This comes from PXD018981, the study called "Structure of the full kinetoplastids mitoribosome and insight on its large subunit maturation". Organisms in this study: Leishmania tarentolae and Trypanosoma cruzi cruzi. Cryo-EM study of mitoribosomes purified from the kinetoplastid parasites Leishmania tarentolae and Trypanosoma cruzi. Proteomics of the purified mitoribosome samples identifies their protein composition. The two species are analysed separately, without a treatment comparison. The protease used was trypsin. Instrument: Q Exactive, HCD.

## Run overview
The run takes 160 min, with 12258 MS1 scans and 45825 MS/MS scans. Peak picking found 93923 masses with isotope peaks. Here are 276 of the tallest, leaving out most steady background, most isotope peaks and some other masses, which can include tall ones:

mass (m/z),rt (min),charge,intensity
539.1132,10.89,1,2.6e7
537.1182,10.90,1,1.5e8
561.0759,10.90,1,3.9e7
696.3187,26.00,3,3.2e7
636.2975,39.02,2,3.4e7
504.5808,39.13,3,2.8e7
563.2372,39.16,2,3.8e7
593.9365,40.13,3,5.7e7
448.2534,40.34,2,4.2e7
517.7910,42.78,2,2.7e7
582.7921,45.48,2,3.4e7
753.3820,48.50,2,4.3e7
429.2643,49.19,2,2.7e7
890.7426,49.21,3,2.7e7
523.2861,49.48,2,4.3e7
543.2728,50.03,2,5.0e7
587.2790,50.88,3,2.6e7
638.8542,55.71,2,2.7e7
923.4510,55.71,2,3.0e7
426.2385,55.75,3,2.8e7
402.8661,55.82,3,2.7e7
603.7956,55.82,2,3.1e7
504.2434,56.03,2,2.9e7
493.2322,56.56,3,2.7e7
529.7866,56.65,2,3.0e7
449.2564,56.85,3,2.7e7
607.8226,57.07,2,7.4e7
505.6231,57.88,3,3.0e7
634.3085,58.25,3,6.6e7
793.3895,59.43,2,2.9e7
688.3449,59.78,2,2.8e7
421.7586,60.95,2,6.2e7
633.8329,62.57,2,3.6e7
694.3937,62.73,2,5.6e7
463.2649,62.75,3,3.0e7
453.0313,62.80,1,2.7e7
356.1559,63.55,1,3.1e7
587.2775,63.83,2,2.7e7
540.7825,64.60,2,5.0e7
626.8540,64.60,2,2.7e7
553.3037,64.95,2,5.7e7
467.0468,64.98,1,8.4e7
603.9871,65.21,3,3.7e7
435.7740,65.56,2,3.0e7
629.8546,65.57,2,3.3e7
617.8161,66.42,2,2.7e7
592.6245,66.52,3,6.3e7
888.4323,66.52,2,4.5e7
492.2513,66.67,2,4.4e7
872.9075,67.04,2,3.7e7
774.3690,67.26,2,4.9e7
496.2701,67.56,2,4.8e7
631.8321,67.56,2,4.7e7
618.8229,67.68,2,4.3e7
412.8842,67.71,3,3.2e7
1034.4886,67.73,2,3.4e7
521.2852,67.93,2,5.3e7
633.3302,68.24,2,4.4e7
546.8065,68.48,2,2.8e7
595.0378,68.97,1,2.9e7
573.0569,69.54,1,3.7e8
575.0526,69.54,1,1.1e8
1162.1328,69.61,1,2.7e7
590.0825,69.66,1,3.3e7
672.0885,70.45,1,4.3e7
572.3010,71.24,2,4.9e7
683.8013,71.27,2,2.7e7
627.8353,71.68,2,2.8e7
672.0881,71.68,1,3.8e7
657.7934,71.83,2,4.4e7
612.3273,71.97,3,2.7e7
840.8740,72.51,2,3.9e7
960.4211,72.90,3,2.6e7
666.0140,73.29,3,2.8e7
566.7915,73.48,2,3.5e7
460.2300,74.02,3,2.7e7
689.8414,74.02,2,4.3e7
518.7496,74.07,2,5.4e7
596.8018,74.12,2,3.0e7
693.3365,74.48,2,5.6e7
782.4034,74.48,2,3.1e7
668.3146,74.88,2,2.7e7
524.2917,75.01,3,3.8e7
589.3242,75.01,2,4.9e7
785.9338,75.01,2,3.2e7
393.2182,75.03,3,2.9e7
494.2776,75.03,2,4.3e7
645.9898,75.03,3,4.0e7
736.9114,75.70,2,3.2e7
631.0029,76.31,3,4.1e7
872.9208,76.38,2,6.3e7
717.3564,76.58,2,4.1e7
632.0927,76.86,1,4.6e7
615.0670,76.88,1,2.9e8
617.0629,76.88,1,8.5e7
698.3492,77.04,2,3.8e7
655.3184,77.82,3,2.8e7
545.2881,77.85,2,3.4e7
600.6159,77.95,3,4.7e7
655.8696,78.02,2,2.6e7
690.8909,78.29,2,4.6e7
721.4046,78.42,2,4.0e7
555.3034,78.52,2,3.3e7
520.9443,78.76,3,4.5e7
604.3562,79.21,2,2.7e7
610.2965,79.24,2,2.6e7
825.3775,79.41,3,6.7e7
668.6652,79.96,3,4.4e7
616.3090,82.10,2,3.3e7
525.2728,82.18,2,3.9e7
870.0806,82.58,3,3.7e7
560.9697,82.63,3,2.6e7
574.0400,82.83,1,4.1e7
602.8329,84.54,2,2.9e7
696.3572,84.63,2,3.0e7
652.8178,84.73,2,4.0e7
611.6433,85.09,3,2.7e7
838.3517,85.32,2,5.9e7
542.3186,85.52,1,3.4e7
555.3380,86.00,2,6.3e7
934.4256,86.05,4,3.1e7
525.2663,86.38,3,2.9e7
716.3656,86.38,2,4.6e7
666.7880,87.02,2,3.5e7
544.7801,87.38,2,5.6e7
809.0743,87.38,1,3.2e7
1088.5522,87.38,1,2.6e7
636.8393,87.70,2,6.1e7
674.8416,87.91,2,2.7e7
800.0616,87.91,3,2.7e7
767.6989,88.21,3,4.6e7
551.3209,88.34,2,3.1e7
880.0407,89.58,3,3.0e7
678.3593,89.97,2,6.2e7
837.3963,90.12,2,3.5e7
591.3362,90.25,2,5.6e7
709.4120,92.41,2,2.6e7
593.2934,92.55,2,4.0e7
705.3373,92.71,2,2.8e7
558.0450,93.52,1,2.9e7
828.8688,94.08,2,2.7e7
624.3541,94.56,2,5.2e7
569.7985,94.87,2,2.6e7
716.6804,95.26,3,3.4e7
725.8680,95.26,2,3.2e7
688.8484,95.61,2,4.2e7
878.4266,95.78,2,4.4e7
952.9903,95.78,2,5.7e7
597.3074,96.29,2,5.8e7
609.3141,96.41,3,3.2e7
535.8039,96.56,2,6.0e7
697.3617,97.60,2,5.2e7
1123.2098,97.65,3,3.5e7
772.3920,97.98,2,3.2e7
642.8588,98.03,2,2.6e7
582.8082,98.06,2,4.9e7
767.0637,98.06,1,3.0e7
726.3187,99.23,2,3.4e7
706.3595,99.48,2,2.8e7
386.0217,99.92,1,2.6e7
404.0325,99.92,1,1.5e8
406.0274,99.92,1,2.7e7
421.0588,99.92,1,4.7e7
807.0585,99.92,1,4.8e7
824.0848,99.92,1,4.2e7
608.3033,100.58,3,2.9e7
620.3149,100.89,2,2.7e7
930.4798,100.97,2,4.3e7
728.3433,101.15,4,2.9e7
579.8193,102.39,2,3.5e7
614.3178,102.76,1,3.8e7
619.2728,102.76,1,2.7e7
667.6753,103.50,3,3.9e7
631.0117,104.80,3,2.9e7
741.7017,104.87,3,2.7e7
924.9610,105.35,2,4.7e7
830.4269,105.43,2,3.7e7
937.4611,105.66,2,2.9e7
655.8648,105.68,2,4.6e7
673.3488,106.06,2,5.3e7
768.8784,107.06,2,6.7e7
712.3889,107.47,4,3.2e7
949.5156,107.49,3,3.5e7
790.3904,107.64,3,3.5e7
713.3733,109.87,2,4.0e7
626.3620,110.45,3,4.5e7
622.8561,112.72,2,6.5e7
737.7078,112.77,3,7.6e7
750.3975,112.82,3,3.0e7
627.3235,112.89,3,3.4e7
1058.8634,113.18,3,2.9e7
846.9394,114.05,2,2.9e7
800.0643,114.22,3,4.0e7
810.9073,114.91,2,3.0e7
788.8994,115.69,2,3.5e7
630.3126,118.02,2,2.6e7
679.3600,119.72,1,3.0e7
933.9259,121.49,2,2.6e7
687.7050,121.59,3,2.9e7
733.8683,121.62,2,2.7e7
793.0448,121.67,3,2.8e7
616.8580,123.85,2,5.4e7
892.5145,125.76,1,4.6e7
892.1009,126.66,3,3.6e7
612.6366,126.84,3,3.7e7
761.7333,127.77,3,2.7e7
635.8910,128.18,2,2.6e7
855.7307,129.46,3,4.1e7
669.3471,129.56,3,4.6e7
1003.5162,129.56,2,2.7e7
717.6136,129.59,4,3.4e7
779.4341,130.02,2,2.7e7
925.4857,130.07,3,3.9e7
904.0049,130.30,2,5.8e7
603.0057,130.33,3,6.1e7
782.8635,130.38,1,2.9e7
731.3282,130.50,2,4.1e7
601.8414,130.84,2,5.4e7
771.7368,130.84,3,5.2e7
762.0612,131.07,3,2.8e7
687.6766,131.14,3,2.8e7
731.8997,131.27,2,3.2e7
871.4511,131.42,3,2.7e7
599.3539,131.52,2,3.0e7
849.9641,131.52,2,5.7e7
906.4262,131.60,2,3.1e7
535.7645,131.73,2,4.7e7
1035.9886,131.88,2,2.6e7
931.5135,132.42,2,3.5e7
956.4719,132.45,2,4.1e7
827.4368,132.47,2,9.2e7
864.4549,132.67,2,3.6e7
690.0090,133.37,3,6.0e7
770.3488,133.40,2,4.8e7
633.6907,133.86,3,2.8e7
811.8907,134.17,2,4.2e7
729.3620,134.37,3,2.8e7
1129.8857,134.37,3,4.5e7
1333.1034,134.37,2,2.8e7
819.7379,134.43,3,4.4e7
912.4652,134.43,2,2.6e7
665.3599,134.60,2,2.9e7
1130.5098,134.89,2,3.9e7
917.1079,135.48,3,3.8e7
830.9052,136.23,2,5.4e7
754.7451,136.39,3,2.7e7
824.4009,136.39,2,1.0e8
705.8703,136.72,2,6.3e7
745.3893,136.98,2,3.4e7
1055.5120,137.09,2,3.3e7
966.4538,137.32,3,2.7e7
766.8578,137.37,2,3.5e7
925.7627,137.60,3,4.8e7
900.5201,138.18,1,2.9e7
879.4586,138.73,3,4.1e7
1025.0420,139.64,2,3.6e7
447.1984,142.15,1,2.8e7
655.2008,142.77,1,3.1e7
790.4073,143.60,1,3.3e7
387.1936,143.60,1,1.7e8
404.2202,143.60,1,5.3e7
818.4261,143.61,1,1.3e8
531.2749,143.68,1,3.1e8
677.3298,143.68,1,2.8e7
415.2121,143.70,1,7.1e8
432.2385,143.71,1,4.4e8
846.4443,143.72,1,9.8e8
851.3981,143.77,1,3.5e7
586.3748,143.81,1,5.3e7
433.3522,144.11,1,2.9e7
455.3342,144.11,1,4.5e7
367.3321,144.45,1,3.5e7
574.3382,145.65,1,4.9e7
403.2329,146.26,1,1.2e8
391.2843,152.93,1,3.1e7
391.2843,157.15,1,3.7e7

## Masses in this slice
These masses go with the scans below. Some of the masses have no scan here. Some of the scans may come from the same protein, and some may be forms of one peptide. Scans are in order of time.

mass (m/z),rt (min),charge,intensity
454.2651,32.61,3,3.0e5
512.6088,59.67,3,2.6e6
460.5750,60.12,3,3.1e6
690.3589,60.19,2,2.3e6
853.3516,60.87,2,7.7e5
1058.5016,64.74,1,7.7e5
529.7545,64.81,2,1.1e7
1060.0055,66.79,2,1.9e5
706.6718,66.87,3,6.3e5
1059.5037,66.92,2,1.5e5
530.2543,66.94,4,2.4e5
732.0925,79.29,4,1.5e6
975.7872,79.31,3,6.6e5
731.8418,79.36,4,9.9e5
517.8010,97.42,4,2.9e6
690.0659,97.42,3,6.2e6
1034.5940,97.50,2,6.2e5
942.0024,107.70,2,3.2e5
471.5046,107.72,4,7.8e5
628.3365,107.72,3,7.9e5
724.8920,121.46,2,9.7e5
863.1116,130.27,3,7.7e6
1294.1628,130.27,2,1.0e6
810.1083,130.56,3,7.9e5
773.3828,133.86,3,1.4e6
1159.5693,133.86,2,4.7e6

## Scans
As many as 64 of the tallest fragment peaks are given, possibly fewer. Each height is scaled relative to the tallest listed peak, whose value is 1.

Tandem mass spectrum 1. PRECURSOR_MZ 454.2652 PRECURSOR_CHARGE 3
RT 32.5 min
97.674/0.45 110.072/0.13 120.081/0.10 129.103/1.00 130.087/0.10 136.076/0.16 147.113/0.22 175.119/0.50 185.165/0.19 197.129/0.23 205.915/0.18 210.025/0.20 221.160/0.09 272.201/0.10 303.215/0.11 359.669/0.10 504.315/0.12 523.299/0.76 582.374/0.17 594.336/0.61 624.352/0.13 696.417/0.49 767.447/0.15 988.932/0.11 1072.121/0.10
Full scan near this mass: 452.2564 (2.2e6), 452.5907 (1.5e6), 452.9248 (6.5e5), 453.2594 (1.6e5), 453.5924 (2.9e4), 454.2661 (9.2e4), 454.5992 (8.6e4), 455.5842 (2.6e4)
Candidates:
1. IVRVNNAAGYKR (0.99)
Source protein: Pentacotripeptide-repeat region of PRORP domain-containing protein (LtaPh_2017200, A0A640KET7)
Annotation: y1 (175.119); y2 (303.215); y4 (523.299); y5 (594.336); y11²⁺ (624.352); b5 (582.374); b6 (696.417); b7 (767.447); a2 (185.165); immonium Y (136.076)

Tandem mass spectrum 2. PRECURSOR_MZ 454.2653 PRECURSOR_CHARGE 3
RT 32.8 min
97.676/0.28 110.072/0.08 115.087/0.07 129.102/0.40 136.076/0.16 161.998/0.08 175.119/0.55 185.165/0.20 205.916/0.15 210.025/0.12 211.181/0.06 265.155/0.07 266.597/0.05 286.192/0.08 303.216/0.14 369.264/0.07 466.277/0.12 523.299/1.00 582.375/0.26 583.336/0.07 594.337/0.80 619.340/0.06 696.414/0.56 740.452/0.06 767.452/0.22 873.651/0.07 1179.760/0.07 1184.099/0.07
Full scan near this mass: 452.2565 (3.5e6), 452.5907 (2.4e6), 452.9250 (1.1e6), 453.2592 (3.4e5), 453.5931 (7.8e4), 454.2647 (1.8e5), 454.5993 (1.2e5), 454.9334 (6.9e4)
Same precursor as scan 1 and at about the same time. Shared peaks include that scan's b5, b6, b7, y1, y2, y4 and y5.
Candidates:
1. IVRVNNAAGYKR (0.99)
Source protein: Pentacotripeptide-repeat region of PRORP domain-containing protein (LtaPh_2017200, A0A640KET7)
Annotation: y1 (175.119); y2 (303.216); y3 (466.277); y4 (523.299); y5 (594.337); b3 (369.264); b5 (582.375); b6 (696.414); b7 (767.452); y2-NH3 (286.192); a2 (185.165); immonium Y (136.076)

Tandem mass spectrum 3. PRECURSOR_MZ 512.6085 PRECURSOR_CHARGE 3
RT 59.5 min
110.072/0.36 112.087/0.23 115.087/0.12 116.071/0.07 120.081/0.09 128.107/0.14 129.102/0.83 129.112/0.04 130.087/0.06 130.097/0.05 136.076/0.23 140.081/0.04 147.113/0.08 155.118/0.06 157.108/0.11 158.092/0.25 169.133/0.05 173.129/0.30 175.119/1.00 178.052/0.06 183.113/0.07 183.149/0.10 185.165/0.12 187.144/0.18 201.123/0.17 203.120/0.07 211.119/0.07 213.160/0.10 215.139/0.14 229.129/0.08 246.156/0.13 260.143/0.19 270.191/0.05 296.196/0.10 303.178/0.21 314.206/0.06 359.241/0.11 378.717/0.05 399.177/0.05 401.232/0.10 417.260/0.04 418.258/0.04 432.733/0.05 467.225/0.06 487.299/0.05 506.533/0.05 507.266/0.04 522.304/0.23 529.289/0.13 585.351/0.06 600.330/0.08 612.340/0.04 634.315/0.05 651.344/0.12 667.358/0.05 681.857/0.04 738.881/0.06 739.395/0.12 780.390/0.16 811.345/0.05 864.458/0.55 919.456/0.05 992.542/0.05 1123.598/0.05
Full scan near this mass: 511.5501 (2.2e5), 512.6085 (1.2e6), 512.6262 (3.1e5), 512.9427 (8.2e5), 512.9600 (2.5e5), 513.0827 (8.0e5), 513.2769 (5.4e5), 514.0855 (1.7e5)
Candidates:
1. RIMQAREEYLAR (0.99)
Source protein: Pentacotripeptide-repeat region of PRORP domain-containing protein (LtaPh_2017200, A0A640KET7)
Annotation: y1 (175.119); y2 (246.156); y3 (359.241); y4 (522.304); y5 (651.344); y6 (780.390); b2 (270.191); b3 (401.232); b3²⁺ (201.123); b4 (529.289); b5 (600.330); b6²⁺ (378.717); y1-H2O (157.108); y1-NH3 (158.092); y2-NH3 (229.129); y5-NH3 (634.315); y7-NH3 (919.456); b6-NH3 (739.395); a1 (129.112); immonium R-NH3 (112.087); immonium Y (136.076)

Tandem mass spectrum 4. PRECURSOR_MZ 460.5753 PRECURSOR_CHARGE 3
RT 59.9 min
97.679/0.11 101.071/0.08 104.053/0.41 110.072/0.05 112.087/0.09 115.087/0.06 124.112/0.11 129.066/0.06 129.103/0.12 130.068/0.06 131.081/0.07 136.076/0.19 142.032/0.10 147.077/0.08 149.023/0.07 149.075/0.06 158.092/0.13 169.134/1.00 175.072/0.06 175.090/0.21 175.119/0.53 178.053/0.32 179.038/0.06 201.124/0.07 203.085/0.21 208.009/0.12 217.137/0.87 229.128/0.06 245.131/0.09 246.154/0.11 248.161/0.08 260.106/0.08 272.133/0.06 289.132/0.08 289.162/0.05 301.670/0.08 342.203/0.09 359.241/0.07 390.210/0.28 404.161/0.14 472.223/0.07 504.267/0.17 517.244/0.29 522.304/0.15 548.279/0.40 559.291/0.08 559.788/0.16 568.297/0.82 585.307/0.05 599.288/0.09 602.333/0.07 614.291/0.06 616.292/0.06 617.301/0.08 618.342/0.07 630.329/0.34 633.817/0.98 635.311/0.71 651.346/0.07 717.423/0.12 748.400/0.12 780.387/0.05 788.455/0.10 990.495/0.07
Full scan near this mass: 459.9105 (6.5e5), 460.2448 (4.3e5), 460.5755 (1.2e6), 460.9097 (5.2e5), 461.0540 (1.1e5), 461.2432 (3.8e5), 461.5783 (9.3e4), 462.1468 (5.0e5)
Relative to scan 3, this peptide measures about 156.10 Da lighter. Recurring here: scan 3's y1, y2, y3, y4, y5 and y6. Shifted by that mass: scan 3's b3 to 245.131 (b2 here).
Candidates:
1. IMQAREEYLAR (0.99)
Source protein: Pentacotripeptide-repeat region of PRORP domain-containing protein (LtaPh_2017200, A0A640KET7)
Annotation: y1 (175.119); y2 (246.154); y3 (359.241); y4 (522.304); y5 (651.346); y6 (780.387); y8²⁺ (504.267); y9²⁺ (568.297); y10²⁺ (633.817); b2 (245.131); y1-NH3 (158.092); y2-NH3 (229.128); y8-NH3 (990.495); y9-H2O²⁺ (559.291); y9-NH3²⁺ (559.788); a2 (217.137); internal MQ (260.106); immonium Q (101.071); immonium M (104.053); immonium R-NH3 (112.087); immonium Y (136.076)
Probable co-eluting peptide: C(+57.02)KDILLSSATNR (3+, m/z 459.91): b2 (289.132); y2 (289.162); y3 (390.210); b3 (404.161); b4 (517.244); y5 (548.279); b5 (630.329); y6 (635.311); y7 (748.400)

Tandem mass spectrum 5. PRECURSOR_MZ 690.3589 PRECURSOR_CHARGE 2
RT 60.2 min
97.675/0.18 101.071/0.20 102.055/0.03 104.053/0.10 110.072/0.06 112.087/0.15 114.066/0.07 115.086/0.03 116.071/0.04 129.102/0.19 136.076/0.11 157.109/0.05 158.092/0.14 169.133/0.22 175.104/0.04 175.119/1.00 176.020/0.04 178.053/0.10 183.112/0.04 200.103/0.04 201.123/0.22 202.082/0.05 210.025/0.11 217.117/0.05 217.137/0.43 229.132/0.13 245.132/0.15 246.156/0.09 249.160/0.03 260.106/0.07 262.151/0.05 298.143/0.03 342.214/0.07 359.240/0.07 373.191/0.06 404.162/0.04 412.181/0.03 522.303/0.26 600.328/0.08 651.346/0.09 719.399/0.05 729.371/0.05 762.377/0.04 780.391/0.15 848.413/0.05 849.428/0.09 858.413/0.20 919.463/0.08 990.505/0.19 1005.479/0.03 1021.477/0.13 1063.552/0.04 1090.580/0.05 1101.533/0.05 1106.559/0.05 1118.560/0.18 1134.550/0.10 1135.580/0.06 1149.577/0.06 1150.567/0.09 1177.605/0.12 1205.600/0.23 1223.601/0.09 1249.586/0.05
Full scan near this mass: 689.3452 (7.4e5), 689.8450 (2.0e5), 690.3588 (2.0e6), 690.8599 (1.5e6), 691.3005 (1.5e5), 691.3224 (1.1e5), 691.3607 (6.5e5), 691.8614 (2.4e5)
Same neutral mass as scan 4, at another charge and at about the same time. The peaks in common include that scan's b2, y1, y2, y3, y4, y5 and y6.
Candidates:
1. IMQAREEYLAR (0.99)
Source protein: Pentacotripeptide-repeat region of PRORP domain-containing protein (LtaPh_2017200, A0A640KET7)
Annotation: y1 (175.119); y2 (246.156); y3 (359.240); y4 (522.303); y5 (651.346); y6 (780.391); y9 (1135.580); b2 (245.132); b3 (373.191); b5 (600.328); b6 (729.371); b7 (858.413); b8 (1021.477); b10 (1205.600); y1-H2O (157.109); y1-NH3 (158.092); y2-NH3 (229.132); y3-NH3 (342.214); y6-H2O (762.377); y7-NH3 (919.463); y8-NH3 (990.505); y9-NH3 (1118.560); a2 (217.137); a10 (1177.605); internal QA (200.103); internal MQ (260.106); immonium Q (101.071); immonium E (102.055); immonium M (104.053); immonium R-NH3 (112.087); immonium Y (136.076)

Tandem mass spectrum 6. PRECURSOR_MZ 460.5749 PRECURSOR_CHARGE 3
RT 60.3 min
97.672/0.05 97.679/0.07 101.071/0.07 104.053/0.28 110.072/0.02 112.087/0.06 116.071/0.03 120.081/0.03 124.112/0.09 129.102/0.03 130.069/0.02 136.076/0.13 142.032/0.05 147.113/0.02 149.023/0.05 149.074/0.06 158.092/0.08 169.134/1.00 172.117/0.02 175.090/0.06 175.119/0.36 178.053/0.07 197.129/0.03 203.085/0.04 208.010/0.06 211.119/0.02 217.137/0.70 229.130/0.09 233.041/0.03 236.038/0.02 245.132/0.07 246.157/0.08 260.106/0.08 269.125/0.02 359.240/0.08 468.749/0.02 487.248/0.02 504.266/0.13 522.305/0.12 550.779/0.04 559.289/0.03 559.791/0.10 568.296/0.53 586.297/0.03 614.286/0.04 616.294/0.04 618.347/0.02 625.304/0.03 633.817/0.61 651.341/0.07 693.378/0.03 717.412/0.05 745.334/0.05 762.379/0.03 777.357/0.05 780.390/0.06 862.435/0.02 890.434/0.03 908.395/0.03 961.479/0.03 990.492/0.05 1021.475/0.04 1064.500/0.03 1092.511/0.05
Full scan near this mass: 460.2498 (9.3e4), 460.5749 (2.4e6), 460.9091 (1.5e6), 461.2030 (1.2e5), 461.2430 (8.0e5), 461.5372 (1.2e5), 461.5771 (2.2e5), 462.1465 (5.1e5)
The same neutral mass as scan 5, at another charge and at about the same time. Recurring here: scan 5's b2, b8, y1, y2, y3, y4, y5 and y6.
Candidates:
1. IMQAREEYLAR (0.99)
Source protein: Pentacotripeptide-repeat region of PRORP domain-containing protein (LtaPh_2017200, A0A640KET7)
Annotation: y1 (175.119); y2 (246.157); y3 (359.240); y4 (522.305); y5 (651.341); y6 (780.390); y7²⁺ (468.749); y8²⁺ (504.266); y9²⁺ (568.296); y10²⁺ (633.817); b2 (245.132); b8 (1021.475); y1-NH3 (158.092); y2-NH3 (229.130); y6-H2O (762.379); y8-NH3 (990.492); y9-H2O²⁺ (559.289); y10-NH3²⁺ (625.304); a2 (217.137); internal MQ (260.106); internal MQAR (487.248); immonium Q (101.071); immonium M (104.053); immonium R-NH3 (112.087); immonium Y (136.076)

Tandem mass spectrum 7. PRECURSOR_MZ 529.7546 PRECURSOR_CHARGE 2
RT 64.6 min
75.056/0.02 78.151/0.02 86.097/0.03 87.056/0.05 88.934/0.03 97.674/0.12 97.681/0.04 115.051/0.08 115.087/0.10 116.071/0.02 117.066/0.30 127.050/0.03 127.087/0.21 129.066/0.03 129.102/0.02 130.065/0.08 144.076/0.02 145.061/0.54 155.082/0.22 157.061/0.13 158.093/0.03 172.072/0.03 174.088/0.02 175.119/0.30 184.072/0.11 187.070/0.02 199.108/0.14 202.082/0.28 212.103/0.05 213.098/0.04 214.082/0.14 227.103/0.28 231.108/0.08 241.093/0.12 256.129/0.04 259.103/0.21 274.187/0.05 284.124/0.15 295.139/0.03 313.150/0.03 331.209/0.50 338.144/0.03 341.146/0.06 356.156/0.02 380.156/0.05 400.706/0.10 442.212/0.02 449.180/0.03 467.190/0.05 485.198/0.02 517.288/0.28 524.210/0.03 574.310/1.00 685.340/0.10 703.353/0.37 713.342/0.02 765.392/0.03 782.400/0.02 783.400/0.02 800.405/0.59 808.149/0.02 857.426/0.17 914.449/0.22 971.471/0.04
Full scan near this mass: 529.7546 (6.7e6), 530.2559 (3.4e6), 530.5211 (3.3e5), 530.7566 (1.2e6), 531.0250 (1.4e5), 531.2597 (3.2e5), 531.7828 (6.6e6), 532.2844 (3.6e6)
Candidates:
1. SGGGPEGWGVR (0.99)
Source protein: Pentacotripeptide-repeat region of PRORP domain-containing protein (LtaPh_2017200, A0A640KET7)
Annotation: y1 (175.119); y2 (274.187); y3 (331.209); y4 (517.288); y5 (574.310); y6 (703.353); y7 (800.405); y7²⁺ (400.706); y8 (857.426); y9 (914.449); y10 (971.471); b2 (145.061); b3 (202.082); b4 (259.103); b5 (356.156); b6 (485.198); y1-NH3 (158.093); y6-H2O (685.340); y7-H2O (782.400); b2-H2O (127.050); b3-H2O (184.072); b4-H2O (241.093); b5-H2O (338.144); b6-H2O (467.190); b7-H2O (524.210); a2 (117.066); a3 (174.088); a4 (231.108); internal GG-CO (87.056); internal GG (115.051); internal GP-CO (127.087); internal GP (155.082); internal GGG (172.072); internal EG (187.070); internal PE-CO (199.108); internal GGP (212.103); internal PE (227.103); internal GPE (284.124); internal GGPE (341.146)

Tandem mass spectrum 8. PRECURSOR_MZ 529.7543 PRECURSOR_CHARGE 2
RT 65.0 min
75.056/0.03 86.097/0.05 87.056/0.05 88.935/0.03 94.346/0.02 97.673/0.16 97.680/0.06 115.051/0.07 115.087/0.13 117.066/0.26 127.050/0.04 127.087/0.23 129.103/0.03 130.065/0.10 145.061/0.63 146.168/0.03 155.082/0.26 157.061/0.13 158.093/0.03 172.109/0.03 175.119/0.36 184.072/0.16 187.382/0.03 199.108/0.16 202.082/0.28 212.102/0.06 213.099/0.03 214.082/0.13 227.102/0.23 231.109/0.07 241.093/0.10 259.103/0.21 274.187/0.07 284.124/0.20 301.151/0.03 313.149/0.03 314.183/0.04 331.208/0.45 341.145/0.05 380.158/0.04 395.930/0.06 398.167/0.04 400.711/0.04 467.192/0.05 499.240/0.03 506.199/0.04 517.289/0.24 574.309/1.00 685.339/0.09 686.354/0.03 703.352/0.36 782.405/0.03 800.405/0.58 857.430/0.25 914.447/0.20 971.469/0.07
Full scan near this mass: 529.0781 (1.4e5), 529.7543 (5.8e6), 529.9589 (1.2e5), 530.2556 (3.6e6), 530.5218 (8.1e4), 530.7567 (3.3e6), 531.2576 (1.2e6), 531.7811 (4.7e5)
Same precursor as scan 7 and at about the same time. The peaks in common include that scan's y3, y4, y5, y6, y7, y8, y9 and y10.
Candidates:
1. SGGGPEGWGVR (0.99)
Source protein: Pentacotripeptide-repeat region of PRORP domain-containing protein (LtaPh_2017200, A0A640KET7)
Annotation: y1 (175.119); y2 (274.187); y3 (331.208); y4 (517.289); y5 (574.309); y6 (703.352); y7 (800.405); y8 (857.430); y9 (914.447); y10 (971.469); b2 (145.061); b3 (202.082); b4 (259.103); y1-NH3 (158.093); y3-NH3 (314.183); y6-H2O (685.339); b2-H2O (127.050); b3-H2O (184.072); b4-H2O (241.093); b6-H2O (467.192); a2 (117.066); a4 (231.109); internal GG-CO (87.056); internal GG (115.051); internal GP-CO (127.087); internal GP (155.082); internal PE-CO (199.108); internal GGP (212.102); internal PE (227.102); internal GPE (284.124); internal GGPE (341.145)

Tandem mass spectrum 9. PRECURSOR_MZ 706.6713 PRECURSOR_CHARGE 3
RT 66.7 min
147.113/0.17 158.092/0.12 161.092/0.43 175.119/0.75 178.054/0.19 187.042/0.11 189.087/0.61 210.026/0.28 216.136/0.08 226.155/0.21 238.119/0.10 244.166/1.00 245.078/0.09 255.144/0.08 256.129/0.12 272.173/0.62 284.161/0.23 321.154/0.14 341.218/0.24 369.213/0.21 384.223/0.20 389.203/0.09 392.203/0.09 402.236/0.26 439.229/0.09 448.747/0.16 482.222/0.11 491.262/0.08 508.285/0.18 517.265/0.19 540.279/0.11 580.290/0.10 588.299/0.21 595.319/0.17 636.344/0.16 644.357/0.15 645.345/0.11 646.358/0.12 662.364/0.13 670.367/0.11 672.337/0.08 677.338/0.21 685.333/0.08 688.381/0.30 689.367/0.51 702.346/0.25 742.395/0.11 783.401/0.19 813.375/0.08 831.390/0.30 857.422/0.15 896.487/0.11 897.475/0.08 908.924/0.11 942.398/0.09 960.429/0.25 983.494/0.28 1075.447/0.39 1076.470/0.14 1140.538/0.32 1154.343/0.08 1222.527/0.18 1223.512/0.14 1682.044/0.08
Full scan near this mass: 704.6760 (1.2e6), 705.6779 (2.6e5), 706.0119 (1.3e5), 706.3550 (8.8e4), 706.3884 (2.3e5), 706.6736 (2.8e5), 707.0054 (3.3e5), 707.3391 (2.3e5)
Candidates:
1. STISKHELFDEENADGTPK (0.99)
Source protein: Pentacotripeptide-repeat region of PRORP domain-containing protein (LtaPh_2017200, A0A640KET7)
Annotation: y1 (147.113); y2 (244.166); y4 (402.236); y5 (517.265); y6 (588.299); y7 (702.346); y8 (831.390); y9 (960.429); y10 (1075.447); y11 (1222.527); y16²⁺ (908.924); b2 (189.087); b4 (389.203); b7 (783.401); b7²⁺ (392.203); b8 (896.487); b8²⁺ (448.747); y2-H2O (226.155); y4-H2O (384.223); y8-H2O (813.375); b3-H2O (284.161); b6-H2O (636.344); a2 (161.092); internal SK (216.136); internal GTP-H2O (238.119); internal DE (245.078); internal GTP (256.129); internal KHEL (508.285)

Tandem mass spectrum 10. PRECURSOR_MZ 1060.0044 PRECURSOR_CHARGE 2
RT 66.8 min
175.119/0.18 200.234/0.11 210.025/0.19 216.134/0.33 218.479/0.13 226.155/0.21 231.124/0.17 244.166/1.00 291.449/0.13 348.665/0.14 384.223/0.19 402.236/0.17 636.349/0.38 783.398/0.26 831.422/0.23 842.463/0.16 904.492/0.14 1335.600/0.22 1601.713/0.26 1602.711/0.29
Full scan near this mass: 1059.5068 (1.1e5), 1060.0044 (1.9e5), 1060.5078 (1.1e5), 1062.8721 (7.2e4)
Candidates:
1. STISKHELFDEENADGTPK isolated at M+1 (0.60)
Source protein: Pentacotripeptide-repeat region of PRORP domain-containing protein (LtaPh_2017200, A0A640KET7), if the peptide is right
Annotation: y2 (244.166); y4 (402.236); y12 (1335.600); b7 (783.398); b14 (1601.713); y2-H2O (226.155); y4-H2O (384.223); b6-H2O (636.349); internal SK (216.134); b14 M+1 (1602.711)

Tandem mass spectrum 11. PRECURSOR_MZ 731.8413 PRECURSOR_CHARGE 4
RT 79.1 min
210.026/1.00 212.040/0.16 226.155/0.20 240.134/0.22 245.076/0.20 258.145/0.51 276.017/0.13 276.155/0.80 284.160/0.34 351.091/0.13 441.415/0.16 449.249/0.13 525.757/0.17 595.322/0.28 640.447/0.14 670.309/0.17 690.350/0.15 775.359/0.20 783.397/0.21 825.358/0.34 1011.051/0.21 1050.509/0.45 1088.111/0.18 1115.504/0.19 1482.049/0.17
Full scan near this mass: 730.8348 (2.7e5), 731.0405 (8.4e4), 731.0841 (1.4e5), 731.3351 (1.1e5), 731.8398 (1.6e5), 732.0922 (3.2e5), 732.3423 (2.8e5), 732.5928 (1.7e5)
Candidates:
1. STISKHELFDEENADGTPKGETFDEK (0.60)
Source protein: Pentacotripeptide-repeat region of PRORP domain-containing protein (LtaPh_2017200, A0A640KET7), if the peptide is right
Annotation: y2 (276.155); y7 (825.358); y9 (1050.509); y9²⁺ (525.757); b7 (783.397); y2-H2O (258.145); b3-H2O (284.160); internal PK (226.155); internal DE (245.076)

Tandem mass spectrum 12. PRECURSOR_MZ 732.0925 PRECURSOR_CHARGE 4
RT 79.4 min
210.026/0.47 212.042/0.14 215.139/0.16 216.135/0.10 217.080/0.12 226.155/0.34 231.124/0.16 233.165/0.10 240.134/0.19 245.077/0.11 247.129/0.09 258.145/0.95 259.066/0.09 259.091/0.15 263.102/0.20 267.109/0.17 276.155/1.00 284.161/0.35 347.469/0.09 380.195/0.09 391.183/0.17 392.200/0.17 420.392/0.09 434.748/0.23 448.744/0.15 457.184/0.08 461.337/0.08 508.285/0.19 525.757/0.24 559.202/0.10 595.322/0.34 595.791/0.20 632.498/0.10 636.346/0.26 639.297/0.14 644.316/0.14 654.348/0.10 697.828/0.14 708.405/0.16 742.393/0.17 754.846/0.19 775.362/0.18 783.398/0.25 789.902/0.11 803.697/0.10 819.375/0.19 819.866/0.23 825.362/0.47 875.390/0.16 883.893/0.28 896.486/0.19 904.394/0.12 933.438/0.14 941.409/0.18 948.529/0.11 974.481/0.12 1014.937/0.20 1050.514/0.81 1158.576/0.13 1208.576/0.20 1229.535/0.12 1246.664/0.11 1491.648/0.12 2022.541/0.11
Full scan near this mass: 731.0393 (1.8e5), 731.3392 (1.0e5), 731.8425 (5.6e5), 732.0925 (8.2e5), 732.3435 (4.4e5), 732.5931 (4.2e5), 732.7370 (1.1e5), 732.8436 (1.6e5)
Candidates:
1. STISKHELFDEENADGTPKGETFDEK isolated at M+1 (0.99)
Source protein: Pentacotripeptide-repeat region of PRORP domain-containing protein (LtaPh_2017200, A0A640KET7)
Annotation: y2 (276.155); y3 (391.183); y5 (639.297); y7 (825.362); y9 (1050.514); y9²⁺ (525.757); y11 (1208.576); y13²⁺ (697.828); y14²⁺ (754.846); y15²⁺ (819.375); y16²⁺ (883.893); y17²⁺ (941.409); y18²⁺ (1014.937); b6 (654.348); b7 (783.398); b7²⁺ (392.200); b8 (896.486); b8²⁺ (448.744); b10 (1158.576); b11²⁺ (644.316); y2-H2O (258.145); y11-H2O²⁺ (595.791); y14-NH3 (1491.648); y16-NH3²⁺ (875.390); b3-H2O (284.161); b6-H2O (636.346); internal TI (215.139); internal SK (216.135); internal DE-CO (217.080); internal PK (226.155); internal DE (245.077); internal EE (259.091); internal FD (263.102); internal HE (267.109); internal HEL (380.195); internal KHEL (508.285)

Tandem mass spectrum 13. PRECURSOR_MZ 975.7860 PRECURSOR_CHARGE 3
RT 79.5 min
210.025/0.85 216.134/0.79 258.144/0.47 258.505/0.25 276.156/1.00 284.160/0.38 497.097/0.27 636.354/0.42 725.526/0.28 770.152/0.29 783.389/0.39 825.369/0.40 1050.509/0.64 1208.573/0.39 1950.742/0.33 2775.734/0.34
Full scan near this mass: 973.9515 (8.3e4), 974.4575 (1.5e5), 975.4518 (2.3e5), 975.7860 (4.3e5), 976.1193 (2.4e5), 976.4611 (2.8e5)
Candidates:
1. STISKHELFDEENADGTPKGETFDEK isolated at M+1 (0.60)
Source protein: Pentacotripeptide-repeat region of PRORP domain-containing protein (LtaPh_2017200, A0A640KET7), if the peptide is right
Annotation: y2 (276.156); y7 (825.369); y9 (1050.509); y11 (1208.573); b7 (783.389); y2-H2O (258.144); b3-H2O (284.160); b6-H2O (636.354); internal SK (216.134)

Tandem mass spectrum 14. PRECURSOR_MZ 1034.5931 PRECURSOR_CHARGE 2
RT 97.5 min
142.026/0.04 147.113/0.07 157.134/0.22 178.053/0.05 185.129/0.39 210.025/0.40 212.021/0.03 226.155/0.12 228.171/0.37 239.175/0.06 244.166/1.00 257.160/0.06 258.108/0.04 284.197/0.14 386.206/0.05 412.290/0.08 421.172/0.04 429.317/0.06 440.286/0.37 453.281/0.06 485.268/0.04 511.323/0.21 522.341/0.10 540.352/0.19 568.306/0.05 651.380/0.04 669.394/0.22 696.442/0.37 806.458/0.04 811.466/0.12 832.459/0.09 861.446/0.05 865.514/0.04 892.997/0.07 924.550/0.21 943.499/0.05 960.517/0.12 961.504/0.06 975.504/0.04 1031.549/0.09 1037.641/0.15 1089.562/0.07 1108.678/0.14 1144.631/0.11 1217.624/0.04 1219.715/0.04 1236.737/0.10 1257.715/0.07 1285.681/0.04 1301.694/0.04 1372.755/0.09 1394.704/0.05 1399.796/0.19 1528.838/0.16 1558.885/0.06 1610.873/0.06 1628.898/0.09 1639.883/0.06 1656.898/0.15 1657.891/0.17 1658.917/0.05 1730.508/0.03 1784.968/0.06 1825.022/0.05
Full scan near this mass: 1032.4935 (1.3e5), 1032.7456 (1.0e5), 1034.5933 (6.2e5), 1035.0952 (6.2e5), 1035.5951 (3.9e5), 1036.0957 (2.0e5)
Candidates:
1. AIVKQEYQAILDGKAPVPK (0.99)
Source protein: Pentacotripeptide-repeat region of PRORP domain-containing protein (LtaPh_2017200, A0A640KET7)
Annotation: y1 (147.113); y2 (244.166); y4 (440.286); y5 (511.323); y7 (696.442); y8 (811.466); y9 (924.550); y10 (1037.641); y11 (1108.678); y12 (1236.737); y13 (1399.796); y14 (1528.838); y15 (1656.898); y16²⁺ (892.997); b2 (185.129); b3 (284.197); b4 (412.290); b5 (540.352); b6 (669.394); b7 (832.459); b8 (960.517); b9 (1031.549); b10 (1144.631); b11 (1257.715); b12 (1372.755); b15 (1628.898); b17 (1825.022); y2-H2O (226.155); y12-NH3 (1219.715); y15-NH3 (1639.883); b5-H2O (522.341); b6-H2O (651.380); b8-NH3 (943.499); b15-H2O (1610.873); a2 (157.134); internal VK (228.171); internal KQ (257.160); internal QE (258.108); internal KQE (386.206); internal QEY (421.172); internal VKQE (485.268); y15 M+1 (1657.891)

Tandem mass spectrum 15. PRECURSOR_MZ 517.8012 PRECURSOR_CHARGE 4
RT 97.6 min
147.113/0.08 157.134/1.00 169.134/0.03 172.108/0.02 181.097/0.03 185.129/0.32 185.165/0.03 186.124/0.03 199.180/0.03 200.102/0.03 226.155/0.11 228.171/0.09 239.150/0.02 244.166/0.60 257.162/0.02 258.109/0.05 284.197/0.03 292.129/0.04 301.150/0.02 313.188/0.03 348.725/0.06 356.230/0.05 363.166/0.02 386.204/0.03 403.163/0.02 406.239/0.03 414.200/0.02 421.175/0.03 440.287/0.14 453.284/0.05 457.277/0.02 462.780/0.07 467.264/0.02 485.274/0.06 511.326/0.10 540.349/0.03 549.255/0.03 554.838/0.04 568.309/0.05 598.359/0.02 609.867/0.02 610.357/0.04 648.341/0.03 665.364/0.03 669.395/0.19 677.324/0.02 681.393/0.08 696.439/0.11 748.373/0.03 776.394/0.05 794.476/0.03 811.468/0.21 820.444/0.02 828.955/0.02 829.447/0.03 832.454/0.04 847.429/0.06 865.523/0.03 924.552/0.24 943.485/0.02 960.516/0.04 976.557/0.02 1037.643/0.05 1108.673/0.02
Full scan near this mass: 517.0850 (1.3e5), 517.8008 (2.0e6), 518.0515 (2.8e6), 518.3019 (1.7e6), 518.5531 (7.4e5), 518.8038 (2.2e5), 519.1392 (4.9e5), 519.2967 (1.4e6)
Same neutral mass as scan 14, at another charge and at about the same time. The peaks in common include scan 14's y2, y4, y5, y7, y8, y9, y10 and y11.
Candidates:
1. AIVKQEYQAILDGKAPVPK (0.99)
Source protein: Pentacotripeptide-repeat region of PRORP domain-containing protein (LtaPh_2017200, A0A640KET7)
Annotation: y1 (147.113); y2 (244.166); y4 (440.287); y5 (511.326); y7 (696.439); y7²⁺ (348.725); y8 (811.468); y8²⁺ (406.239); y9 (924.552); y9²⁺ (462.780); y10 (1037.643); y11 (1108.673); y11²⁺ (554.838); y15²⁺ (828.955); b2 (185.129); b3 (284.197); b5 (540.349); b6 (669.395); b7 (832.454); b8 (960.516); y2-H2O (226.155); y12-H2O²⁺ (609.867); y12-NH3²⁺ (610.357); y15-NH3²⁺ (820.444); b8-NH3 (943.485); a2 (157.134); internal QA-CO (172.108); internal GK (186.124); internal QA (200.102); internal VK (228.171); internal KQ (257.162); internal QE (258.109); internal YQ (292.129); internal DGK (301.150); internal QAI (313.188); internal VKQ (356.230); internal YQA (363.166); internal KQE (386.204); internal QEY-H2O (403.163); internal QEY (421.175); internal VKQE (485.274)

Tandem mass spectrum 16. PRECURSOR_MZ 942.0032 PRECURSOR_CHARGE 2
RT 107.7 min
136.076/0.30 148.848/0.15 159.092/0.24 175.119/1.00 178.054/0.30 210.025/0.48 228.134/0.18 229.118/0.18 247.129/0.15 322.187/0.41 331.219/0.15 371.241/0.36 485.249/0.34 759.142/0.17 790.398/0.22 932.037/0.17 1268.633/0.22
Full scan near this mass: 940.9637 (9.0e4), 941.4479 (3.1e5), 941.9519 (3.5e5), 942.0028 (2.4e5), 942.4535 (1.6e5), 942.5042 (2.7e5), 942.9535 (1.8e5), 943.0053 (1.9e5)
Candidates:
1. ALHYLEAMENARIPVR (0.90)
Source protein: Pentacotripeptide-repeat region of PRORP domain-containing protein (LtaPh_2017200, A0A640KET7)
Annotation: y1 (175.119); y3 (371.241); b3 (322.187); b4 (485.249); y11-NH3 (1268.633); immonium Y (136.076)

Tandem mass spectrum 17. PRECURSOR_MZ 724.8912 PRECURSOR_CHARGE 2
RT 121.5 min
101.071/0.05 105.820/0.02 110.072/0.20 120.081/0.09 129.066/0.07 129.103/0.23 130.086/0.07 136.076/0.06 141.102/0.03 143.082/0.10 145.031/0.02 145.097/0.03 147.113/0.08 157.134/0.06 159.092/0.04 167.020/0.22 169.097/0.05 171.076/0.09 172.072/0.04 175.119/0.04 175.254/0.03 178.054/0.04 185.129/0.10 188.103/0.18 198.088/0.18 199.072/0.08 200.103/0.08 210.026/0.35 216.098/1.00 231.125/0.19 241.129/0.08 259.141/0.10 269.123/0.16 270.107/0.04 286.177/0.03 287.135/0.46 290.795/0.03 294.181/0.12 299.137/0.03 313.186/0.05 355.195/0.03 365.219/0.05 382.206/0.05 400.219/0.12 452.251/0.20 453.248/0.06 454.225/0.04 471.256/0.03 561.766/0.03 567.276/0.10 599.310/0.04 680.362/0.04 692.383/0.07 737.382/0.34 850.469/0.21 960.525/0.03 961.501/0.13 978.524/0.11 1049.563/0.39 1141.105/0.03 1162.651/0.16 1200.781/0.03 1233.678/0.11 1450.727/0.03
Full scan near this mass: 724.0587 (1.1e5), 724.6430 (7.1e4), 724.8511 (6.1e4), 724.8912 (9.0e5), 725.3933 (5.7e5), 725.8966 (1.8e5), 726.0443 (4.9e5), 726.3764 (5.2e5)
Candidates:
1. NTALAQLGIDSAFK (0.99)
Source protein: Pentacotripeptide-repeat region of PRORP domain-containing protein (LtaPh_2017200, A0A640KET7)
Annotation: y1 (147.113); y2 (294.181); y3 (365.219); y4 (452.251); y5 (567.276); y6 (680.362); y7 (737.382); y8 (850.469); y9 (978.524); y10 (1049.563); y11 (1162.651); y12 (1233.678); b2 (216.098); b3 (287.135); b4 (400.219); b5 (471.256); b6 (599.310); y1-H2O (129.103); y1-NH3 (130.086); y9-NH3 (961.501); b2-H2O (198.088); b2-NH3 (199.072); b3-H2O (269.123); b3-NH3 (270.107); b4-H2O (382.206); b5-H2O (453.248); b5-NH3 (454.225); a2 (188.103); a3 (259.141); internal AL-CO (157.134); internal AL (185.129); internal AQ (200.103); internal TAL (286.177); internal LAQ (313.186); immonium Q (101.071); immonium F (120.081)

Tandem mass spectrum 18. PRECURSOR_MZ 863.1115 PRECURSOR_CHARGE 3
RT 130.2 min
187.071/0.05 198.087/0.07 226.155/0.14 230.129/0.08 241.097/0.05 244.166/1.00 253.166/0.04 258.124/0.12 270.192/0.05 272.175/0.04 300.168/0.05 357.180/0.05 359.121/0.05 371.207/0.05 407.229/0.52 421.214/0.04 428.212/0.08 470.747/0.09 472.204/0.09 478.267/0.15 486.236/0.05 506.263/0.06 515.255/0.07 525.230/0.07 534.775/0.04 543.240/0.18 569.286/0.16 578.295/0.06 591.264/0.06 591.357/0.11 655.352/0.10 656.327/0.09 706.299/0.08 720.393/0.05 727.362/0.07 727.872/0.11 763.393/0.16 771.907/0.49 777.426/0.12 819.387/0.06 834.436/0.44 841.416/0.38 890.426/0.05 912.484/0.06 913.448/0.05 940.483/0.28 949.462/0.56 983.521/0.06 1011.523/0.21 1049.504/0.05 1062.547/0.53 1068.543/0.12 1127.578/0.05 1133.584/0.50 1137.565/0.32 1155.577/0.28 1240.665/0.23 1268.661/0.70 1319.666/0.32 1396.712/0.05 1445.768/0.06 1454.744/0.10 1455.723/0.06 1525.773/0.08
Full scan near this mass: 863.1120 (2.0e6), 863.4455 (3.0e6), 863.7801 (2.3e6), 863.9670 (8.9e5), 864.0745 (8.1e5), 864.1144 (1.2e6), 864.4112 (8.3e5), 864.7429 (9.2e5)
Candidates:
1. IRQQEGEVAGSLWALDGGELAYPK (0.99)
Source protein: Pentacotripeptide-repeat region of PRORP domain-containing protein (LtaPh_2017200, A0A640KET7)
Annotation: y2 (244.166); y3 (407.229); y4 (478.267); y6 (720.393); y8 (834.436); y9 (949.462); y10 (1062.547); y11 (1133.584); y12 (1319.666); b2 (270.192); b5 (655.352); b7 (841.416); b7²⁺ (421.214); b8 (940.483); b8²⁺ (470.747); b9 (1011.523); b9²⁺ (506.263); b10 (1068.543); b10²⁺ (534.775); b11 (1155.577); b11²⁺ (578.295); b12 (1268.661); b13 (1454.744); b13²⁺ (727.872); b14 (1525.773); b14²⁺ (763.393); y2-H2O (226.155); b2-NH3 (253.166); b11-H2O (1137.565); b11-H2O²⁺ (569.286); a8 (912.484); a9 (983.521); a11 (1127.578); a12 (1240.665); internal EG (187.071); internal WA-CO (230.129); internal WA (258.124); internal LW-CO (272.175); internal LW (300.168); internal GEVA (357.180); internal DGGE (359.121); internal LWA (371.207); internal WALD (486.236)

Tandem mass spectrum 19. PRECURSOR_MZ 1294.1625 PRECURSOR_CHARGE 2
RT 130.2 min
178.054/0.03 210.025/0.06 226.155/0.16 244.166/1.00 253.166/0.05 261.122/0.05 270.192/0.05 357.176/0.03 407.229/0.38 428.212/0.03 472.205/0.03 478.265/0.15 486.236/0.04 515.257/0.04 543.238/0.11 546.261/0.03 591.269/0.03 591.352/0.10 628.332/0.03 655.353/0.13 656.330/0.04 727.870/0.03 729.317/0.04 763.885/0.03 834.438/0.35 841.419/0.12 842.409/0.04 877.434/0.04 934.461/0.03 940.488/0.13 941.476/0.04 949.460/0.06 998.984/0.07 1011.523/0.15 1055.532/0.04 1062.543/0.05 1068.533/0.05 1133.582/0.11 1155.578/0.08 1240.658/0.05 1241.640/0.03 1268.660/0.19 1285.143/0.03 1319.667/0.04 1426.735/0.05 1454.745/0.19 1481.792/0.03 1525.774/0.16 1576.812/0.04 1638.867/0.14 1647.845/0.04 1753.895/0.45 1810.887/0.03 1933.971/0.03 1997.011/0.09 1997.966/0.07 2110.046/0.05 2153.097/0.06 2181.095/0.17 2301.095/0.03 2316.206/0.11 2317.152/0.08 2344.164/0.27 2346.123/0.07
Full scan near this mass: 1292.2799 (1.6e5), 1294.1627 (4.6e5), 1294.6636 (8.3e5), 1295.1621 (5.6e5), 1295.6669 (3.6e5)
The same neutral mass as scan 18, at another charge and at about the same time. Recurring here: scan 18's y2, y3, y4, y8, y9, y10, y11 and y12.
Candidates:
1. IRQQEGEVAGSLWALDGGELAYPK (0.99)
Source protein: Pentacotripeptide-repeat region of PRORP domain-containing protein (LtaPh_2017200, A0A640KET7)
Annotation: y2 (244.166); y3 (407.229); y4 (478.265); y5 (591.352); y8 (834.438); y9 (949.460); y10 (1062.543); y11 (1133.582); y12 (1319.667); y15 (1576.812); y16 (1647.845); b2 (270.192); b5 (655.353); b7 (841.419); b8 (940.488); b9 (1011.523); b10 (1068.533); b11 (1155.578); b12 (1268.660); b13 (1454.745); b13²⁺ (727.870); b14 (1525.774); b15 (1638.867); b16 (1753.895); b16²⁺ (877.434); b17 (1810.887); b18²⁺ (934.461); b19²⁺ (998.984); b20 (2110.046); b20²⁺ (1055.532); b21 (2181.095); b22 (2344.164); y2-H2O (226.155); y22-NH3 (2301.095); b2-NH3 (253.166); a12 (1240.658); a21 (2153.097); prec-H2O²⁺ (1285.143); internal YP (261.122); internal GEVA (357.176); internal WALD (486.236)

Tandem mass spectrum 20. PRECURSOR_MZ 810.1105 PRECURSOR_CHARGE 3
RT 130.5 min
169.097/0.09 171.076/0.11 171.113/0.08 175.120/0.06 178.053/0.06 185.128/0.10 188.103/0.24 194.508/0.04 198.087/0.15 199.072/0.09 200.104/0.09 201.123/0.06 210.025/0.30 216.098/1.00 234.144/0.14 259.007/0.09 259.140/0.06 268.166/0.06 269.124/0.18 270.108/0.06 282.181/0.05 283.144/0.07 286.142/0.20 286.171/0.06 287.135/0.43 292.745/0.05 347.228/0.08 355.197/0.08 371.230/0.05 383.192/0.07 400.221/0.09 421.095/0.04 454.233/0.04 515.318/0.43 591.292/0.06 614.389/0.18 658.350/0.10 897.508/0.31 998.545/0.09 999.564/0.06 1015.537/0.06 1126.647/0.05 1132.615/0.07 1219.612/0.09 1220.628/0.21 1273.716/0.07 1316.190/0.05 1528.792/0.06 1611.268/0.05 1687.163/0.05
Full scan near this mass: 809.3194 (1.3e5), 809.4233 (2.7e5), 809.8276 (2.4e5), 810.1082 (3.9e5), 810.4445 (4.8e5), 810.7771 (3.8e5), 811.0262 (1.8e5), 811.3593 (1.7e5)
Against scan 17, this peptide measures about 979.54 Da heavier. The peaks in common include that scan's b2, b3 and b4. Shifted by that mass: scan 17's y1 to 1126.647 (y11 here), y2 to 1273.716 (y12 here).
Candidates:
1. NTALAQLGIDSAFKTPADVPALSK (0.90)
Source protein: Pentacotripeptide-repeat region of PRORP domain-containing protein (LtaPh_2017200, A0A640KET7)
Annotation: y2 (234.144); y3 (347.228); y5 (515.318); y6 (614.389); y9 (897.508); y10 (998.545); y11 (1126.647); y12 (1273.716); b2 (216.098); b3 (287.135); b4 (400.221); y4-NH3²⁺ (201.123); y15-H2O (1528.792); b2-H2O (198.087); b2-NH3 (199.072); b3-H2O (269.124); b3-NH3 (270.108); b4-NH3 (383.192); b5-NH3 (454.233); a2 (188.103); a3 (259.140); internal PA (169.097); internal LG (171.113); internal AL (185.128); internal AQ (200.104); internal VPA (268.166); internal PAL (282.181); internal GID (286.142)

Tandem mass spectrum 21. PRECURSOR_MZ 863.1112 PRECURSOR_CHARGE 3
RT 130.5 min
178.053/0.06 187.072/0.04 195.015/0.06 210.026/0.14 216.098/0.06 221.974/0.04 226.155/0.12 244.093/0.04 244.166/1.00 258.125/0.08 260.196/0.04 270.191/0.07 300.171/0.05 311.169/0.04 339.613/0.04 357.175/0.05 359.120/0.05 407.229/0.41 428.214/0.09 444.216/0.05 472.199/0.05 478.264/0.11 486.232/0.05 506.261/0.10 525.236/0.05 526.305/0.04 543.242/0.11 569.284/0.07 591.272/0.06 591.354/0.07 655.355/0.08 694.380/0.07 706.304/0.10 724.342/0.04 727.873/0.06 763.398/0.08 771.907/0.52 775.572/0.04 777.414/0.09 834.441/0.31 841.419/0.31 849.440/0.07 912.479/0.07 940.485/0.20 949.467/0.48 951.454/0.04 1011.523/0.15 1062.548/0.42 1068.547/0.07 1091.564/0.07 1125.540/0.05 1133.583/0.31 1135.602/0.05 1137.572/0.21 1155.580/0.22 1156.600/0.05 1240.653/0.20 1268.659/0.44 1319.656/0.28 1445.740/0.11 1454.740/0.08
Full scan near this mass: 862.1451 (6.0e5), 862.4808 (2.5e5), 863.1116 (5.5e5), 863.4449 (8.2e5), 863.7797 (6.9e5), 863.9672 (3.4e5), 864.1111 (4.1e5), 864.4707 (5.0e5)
The same precursor as scan 18 and at about the same time. The peaks in common include that scan's y2, y3, y4, y8, y9, y10, y11 and y12.
Candidates:
1. IRQQEGEVAGSLWALDGGELAYPK (0.99)
Source protein: Pentacotripeptide-repeat region of PRORP domain-containing protein (LtaPh_2017200, A0A640KET7)
Annotation: y2 (244.166); y3 (407.229); y4 (478.264); y5 (591.354); y7 (777.414); y8 (834.441); y9 (949.467); y10 (1062.548); y11 (1133.583); y12 (1319.656); b2 (270.191); b4 (526.305); b5 (655.355); b7 (841.419); b8 (940.485); b9 (1011.523); b9²⁺ (506.261); b10 (1068.547); b11 (1155.580); b12 (1268.659); b13 (1454.740); b13²⁺ (727.873); b14²⁺ (763.398); y2-H2O (226.155); b11-H2O (1137.572); b11-H2O²⁺ (569.284); internal EG (187.072); internal AGS (216.098); internal GGE (244.093); internal WA (258.125); internal LW (300.171); internal GEVA (357.175); internal DGGE (359.120); internal WALD (486.232)

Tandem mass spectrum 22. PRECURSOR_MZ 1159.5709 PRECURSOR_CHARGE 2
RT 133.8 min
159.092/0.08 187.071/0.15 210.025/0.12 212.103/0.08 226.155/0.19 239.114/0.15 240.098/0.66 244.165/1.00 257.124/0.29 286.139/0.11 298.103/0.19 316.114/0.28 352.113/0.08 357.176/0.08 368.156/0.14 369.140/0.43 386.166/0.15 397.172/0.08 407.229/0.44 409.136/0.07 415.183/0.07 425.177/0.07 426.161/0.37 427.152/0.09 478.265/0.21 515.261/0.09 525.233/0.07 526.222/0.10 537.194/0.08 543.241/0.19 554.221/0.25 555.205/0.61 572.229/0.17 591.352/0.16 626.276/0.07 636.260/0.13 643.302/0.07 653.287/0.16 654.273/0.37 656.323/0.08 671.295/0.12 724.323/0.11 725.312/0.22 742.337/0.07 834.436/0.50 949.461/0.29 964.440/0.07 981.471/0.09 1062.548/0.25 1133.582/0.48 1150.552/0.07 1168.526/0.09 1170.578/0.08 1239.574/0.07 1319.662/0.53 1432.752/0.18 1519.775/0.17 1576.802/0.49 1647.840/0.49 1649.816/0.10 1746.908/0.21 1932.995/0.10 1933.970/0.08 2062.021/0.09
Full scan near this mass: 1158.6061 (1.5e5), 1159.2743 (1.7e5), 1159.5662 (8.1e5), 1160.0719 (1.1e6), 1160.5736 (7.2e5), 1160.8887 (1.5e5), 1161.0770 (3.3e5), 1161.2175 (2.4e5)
Compared with scan 19, the neutral mass is about 269.18 Da lighter. Recurring here: scan 19's y5, y8, y9, y10, y11, y12, y15 and y16. Moved by the same mass: scan 19's b5 to 386.166 (b3 here), b7 to 572.229 (b5 here), b8 to 671.295 (b6 here), b9 to 742.337 (b7 here).
Candidates:
1. QQEGEVAGSLWALDGGELAYPK (0.99)
Source protein: Pentacotripeptide-repeat region of PRORP domain-containing protein (LtaPh_2017200, A0A640KET7)
Annotation: y2 (244.165); y3 (407.229); y4 (478.265); y5 (591.352); y8 (834.436); y9 (949.461); y10 (1062.548); y11 (1133.582); y12 (1319.662); y13 (1432.752); y14 (1519.775); y15 (1576.802); y16 (1647.840); y17 (1746.908); y20 (2062.021); b2 (257.124); b3 (386.166); b5 (572.229); b6 (671.295); b7 (742.337); y2-H2O (226.155); b2-H2O (239.114); b2-NH3 (240.098); b3-H2O (368.156); b3-NH3 (369.140); b4-H2O (425.177); b4-NH3 (426.161); b5-H2O (554.221); b5-NH3 (555.205); b6-H2O (653.287); b6-NH3 (654.273); b7-H2O (724.323); b7-NH3 (725.312); b10-H2O (981.471); b11-NH3 (1168.526); b12-NH3 (1239.574); a6 (643.302); prec-H2O²⁺ (1150.552); internal EG (187.071); internal GEV (286.139); internal EGE-H2O (298.103); internal EGE (316.114); internal GEVA (357.176); internal EGEV (415.183); immonium W (159.092)

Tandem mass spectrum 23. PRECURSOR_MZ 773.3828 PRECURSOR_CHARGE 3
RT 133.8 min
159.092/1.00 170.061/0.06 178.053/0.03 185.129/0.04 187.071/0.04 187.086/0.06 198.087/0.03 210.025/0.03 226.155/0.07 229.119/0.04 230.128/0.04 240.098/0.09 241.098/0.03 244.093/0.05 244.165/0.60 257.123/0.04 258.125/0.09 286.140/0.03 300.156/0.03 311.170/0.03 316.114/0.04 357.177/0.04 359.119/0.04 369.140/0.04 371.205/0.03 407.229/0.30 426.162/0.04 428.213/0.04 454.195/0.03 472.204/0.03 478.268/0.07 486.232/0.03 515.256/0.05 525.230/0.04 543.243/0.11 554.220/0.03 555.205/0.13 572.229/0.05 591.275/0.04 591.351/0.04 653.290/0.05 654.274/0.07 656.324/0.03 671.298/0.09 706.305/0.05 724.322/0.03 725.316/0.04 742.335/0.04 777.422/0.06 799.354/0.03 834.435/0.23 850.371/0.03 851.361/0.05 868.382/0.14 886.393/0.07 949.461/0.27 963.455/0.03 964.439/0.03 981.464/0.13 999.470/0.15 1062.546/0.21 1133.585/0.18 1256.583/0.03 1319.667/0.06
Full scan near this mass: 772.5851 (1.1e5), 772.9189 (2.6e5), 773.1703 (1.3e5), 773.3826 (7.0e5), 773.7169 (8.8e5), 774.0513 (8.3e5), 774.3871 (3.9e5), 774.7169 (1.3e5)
The same neutral mass as scan 22, at another charge and at about the same time. Recurring here: scan 22's y3, y4, y5, y8, y9, y10, y11 and y12.
Candidates:
1. QQEGEVAGSLWALDGGELAYPK (0.99)
Source protein: Pentacotripeptide-repeat region of PRORP domain-containing protein (LtaPh_2017200, A0A640KET7)
Annotation: y2 (244.165); y3 (407.229); y4 (478.268); y5 (591.351); y7 (777.422); y8 (834.435); y9 (949.461); y10 (1062.546); y11 (1133.585); y12 (1319.667); b2 (257.123); b5 (572.229); b6 (671.298); b7 (742.335); b8 (799.354); b9 (886.393); b10 (999.470); b12 (1256.583); y2-H2O (226.155); b2-NH3 (240.098); b3-NH3 (369.140); b4-NH3 (426.162); b5-H2O (554.220); b5-NH3 (555.205); b6-H2O (653.290); b6-NH3 (654.274); b7-H2O (724.322); b7-NH3 (725.316); b9-H2O (868.382); b10-H2O (981.464); internal AL (185.129); internal EG (187.071); internal EV (229.119); internal WA-CO (230.128); internal GGE (244.093); internal WA (258.125); internal GEV (286.140); internal EVA (300.156); internal EGE (316.114); internal GEVA (357.177); internal DGGE (359.119); internal LWA (371.205); internal WALD (486.232); immonium W (159.092)

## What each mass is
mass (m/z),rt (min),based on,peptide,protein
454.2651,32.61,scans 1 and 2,IVRVNNAAGYKR,Pentacotripeptide-repeat region of PRORP domain-containing protein (A0A640KET7)
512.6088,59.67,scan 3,RIMQAREEYLAR,Pentacotripeptide-repeat region of PRORP domain-containing protein (A0A640KET7)
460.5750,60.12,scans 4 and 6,IMQAREEYLAR,Pentacotripeptide-repeat region of PRORP domain-containing protein (A0A640KET7)
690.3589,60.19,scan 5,IMQAREEYLAR,Pentacotripeptide-repeat region of PRORP domain-containing protein (A0A640KET7)
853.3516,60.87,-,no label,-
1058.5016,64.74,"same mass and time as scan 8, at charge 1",SGGGPEGWGVR,Pentacotripeptide-repeat region of PRORP domain-containing protein (A0A640KET7)
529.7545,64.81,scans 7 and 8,SGGGPEGWGVR,Pentacotripeptide-repeat region of PRORP domain-containing protein (A0A640KET7)
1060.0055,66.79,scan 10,STISKHELFDEENADGTPK isolated at M+1 (uncertain),"Pentacotripeptide-repeat region of PRORP domain-containing protein (A0A640KET7), if the peptide is right"
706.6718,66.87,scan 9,STISKHELFDEENADGTPK,Pentacotripeptide-repeat region of PRORP domain-containing protein (A0A640KET7)
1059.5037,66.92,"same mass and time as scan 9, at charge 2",STISKHELFDEENADGTPK,Pentacotripeptide-repeat region of PRORP domain-containing protein (A0A640KET7)
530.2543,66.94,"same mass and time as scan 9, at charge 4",STISKHELFDEENADGTPK,Pentacotripeptide-repeat region of PRORP domain-containing protein (A0A640KET7)
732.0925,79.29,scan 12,STISKHELFDEENADGTPKGETFDEK isolated at M+1,Pentacotripeptide-repeat region of PRORP domain-containing protein (A0A640KET7)
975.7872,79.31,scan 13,STISKHELFDEENADGTPKGETFDEK isolated at M+1 (uncertain),"Pentacotripeptide-repeat region of PRORP domain-containing protein (A0A640KET7), if the peptide is right"
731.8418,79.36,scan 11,STISKHELFDEENADGTPKGETFDEK (uncertain),"Pentacotripeptide-repeat region of PRORP domain-containing protein (A0A640KET7), if the peptide is right"
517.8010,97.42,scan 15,AIVKQEYQAILDGKAPVPK,Pentacotripeptide-repeat region of PRORP domain-containing protein (A0A640KET7)
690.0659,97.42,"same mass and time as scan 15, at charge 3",AIVKQEYQAILDGKAPVPK,Pentacotripeptide-repeat region of PRORP domain-containing protein (A0A640KET7)
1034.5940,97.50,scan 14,AIVKQEYQAILDGKAPVPK,Pentacotripeptide-repeat region of PRORP domain-containing protein (A0A640KET7)
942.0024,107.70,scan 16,ALHYLEAMENARIPVR,Pentacotripeptide-repeat region of PRORP domain-containing protein (A0A640KET7)
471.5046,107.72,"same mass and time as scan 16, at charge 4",ALHYLEAMENARIPVR,Pentacotripeptide-repeat region of PRORP domain-containing protein (A0A640KET7)
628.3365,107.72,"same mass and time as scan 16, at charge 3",ALHYLEAMENARIPVR,Pentacotripeptide-repeat region of PRORP domain-containing protein (A0A640KET7)
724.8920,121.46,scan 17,NTALAQLGIDSAFK,Pentacotripeptide-repeat region of PRORP domain-containing protein (A0A640KET7)
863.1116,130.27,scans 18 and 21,IRQQEGEVAGSLWALDGGELAYPK,Pentacotripeptide-repeat region of PRORP domain-containing protein (A0A640KET7)
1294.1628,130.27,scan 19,IRQQEGEVAGSLWALDGGELAYPK,Pentacotripeptide-repeat region of PRORP domain-containing protein (A0A640KET7)
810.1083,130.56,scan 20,NTALAQLGIDSAFKTPADVPALSK,Pentacotripeptide-repeat region of PRORP domain-containing protein (A0A640KET7)
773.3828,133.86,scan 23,QQEGEVAGSLWALDGGELAYPK,Pentacotripeptide-repeat region of PRORP domain-containing protein (A0A640KET7)
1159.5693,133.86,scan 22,QQEGEVAGSLWALDGGELAYPK,Pentacotripeptide-repeat region of PRORP domain-containing protein (A0A640KET7)

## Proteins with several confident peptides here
- Scans 1, 2, 3, 4, 5, 6, 7, 8, 9, 12, 14, 15, 16, 17, 18, 19, 20, 21, 22 and 23: 12 peptides of Pentacotripeptide-repeat region of PRORP domain-containing protein (LtaPh_2017200, A0A640KET7). These scans cover residues 589-604, 611-622, 630-641, 689-738, 745-779 and 785-803 of its 1018 residues. Scans 10, 11 and 13 may belong here too.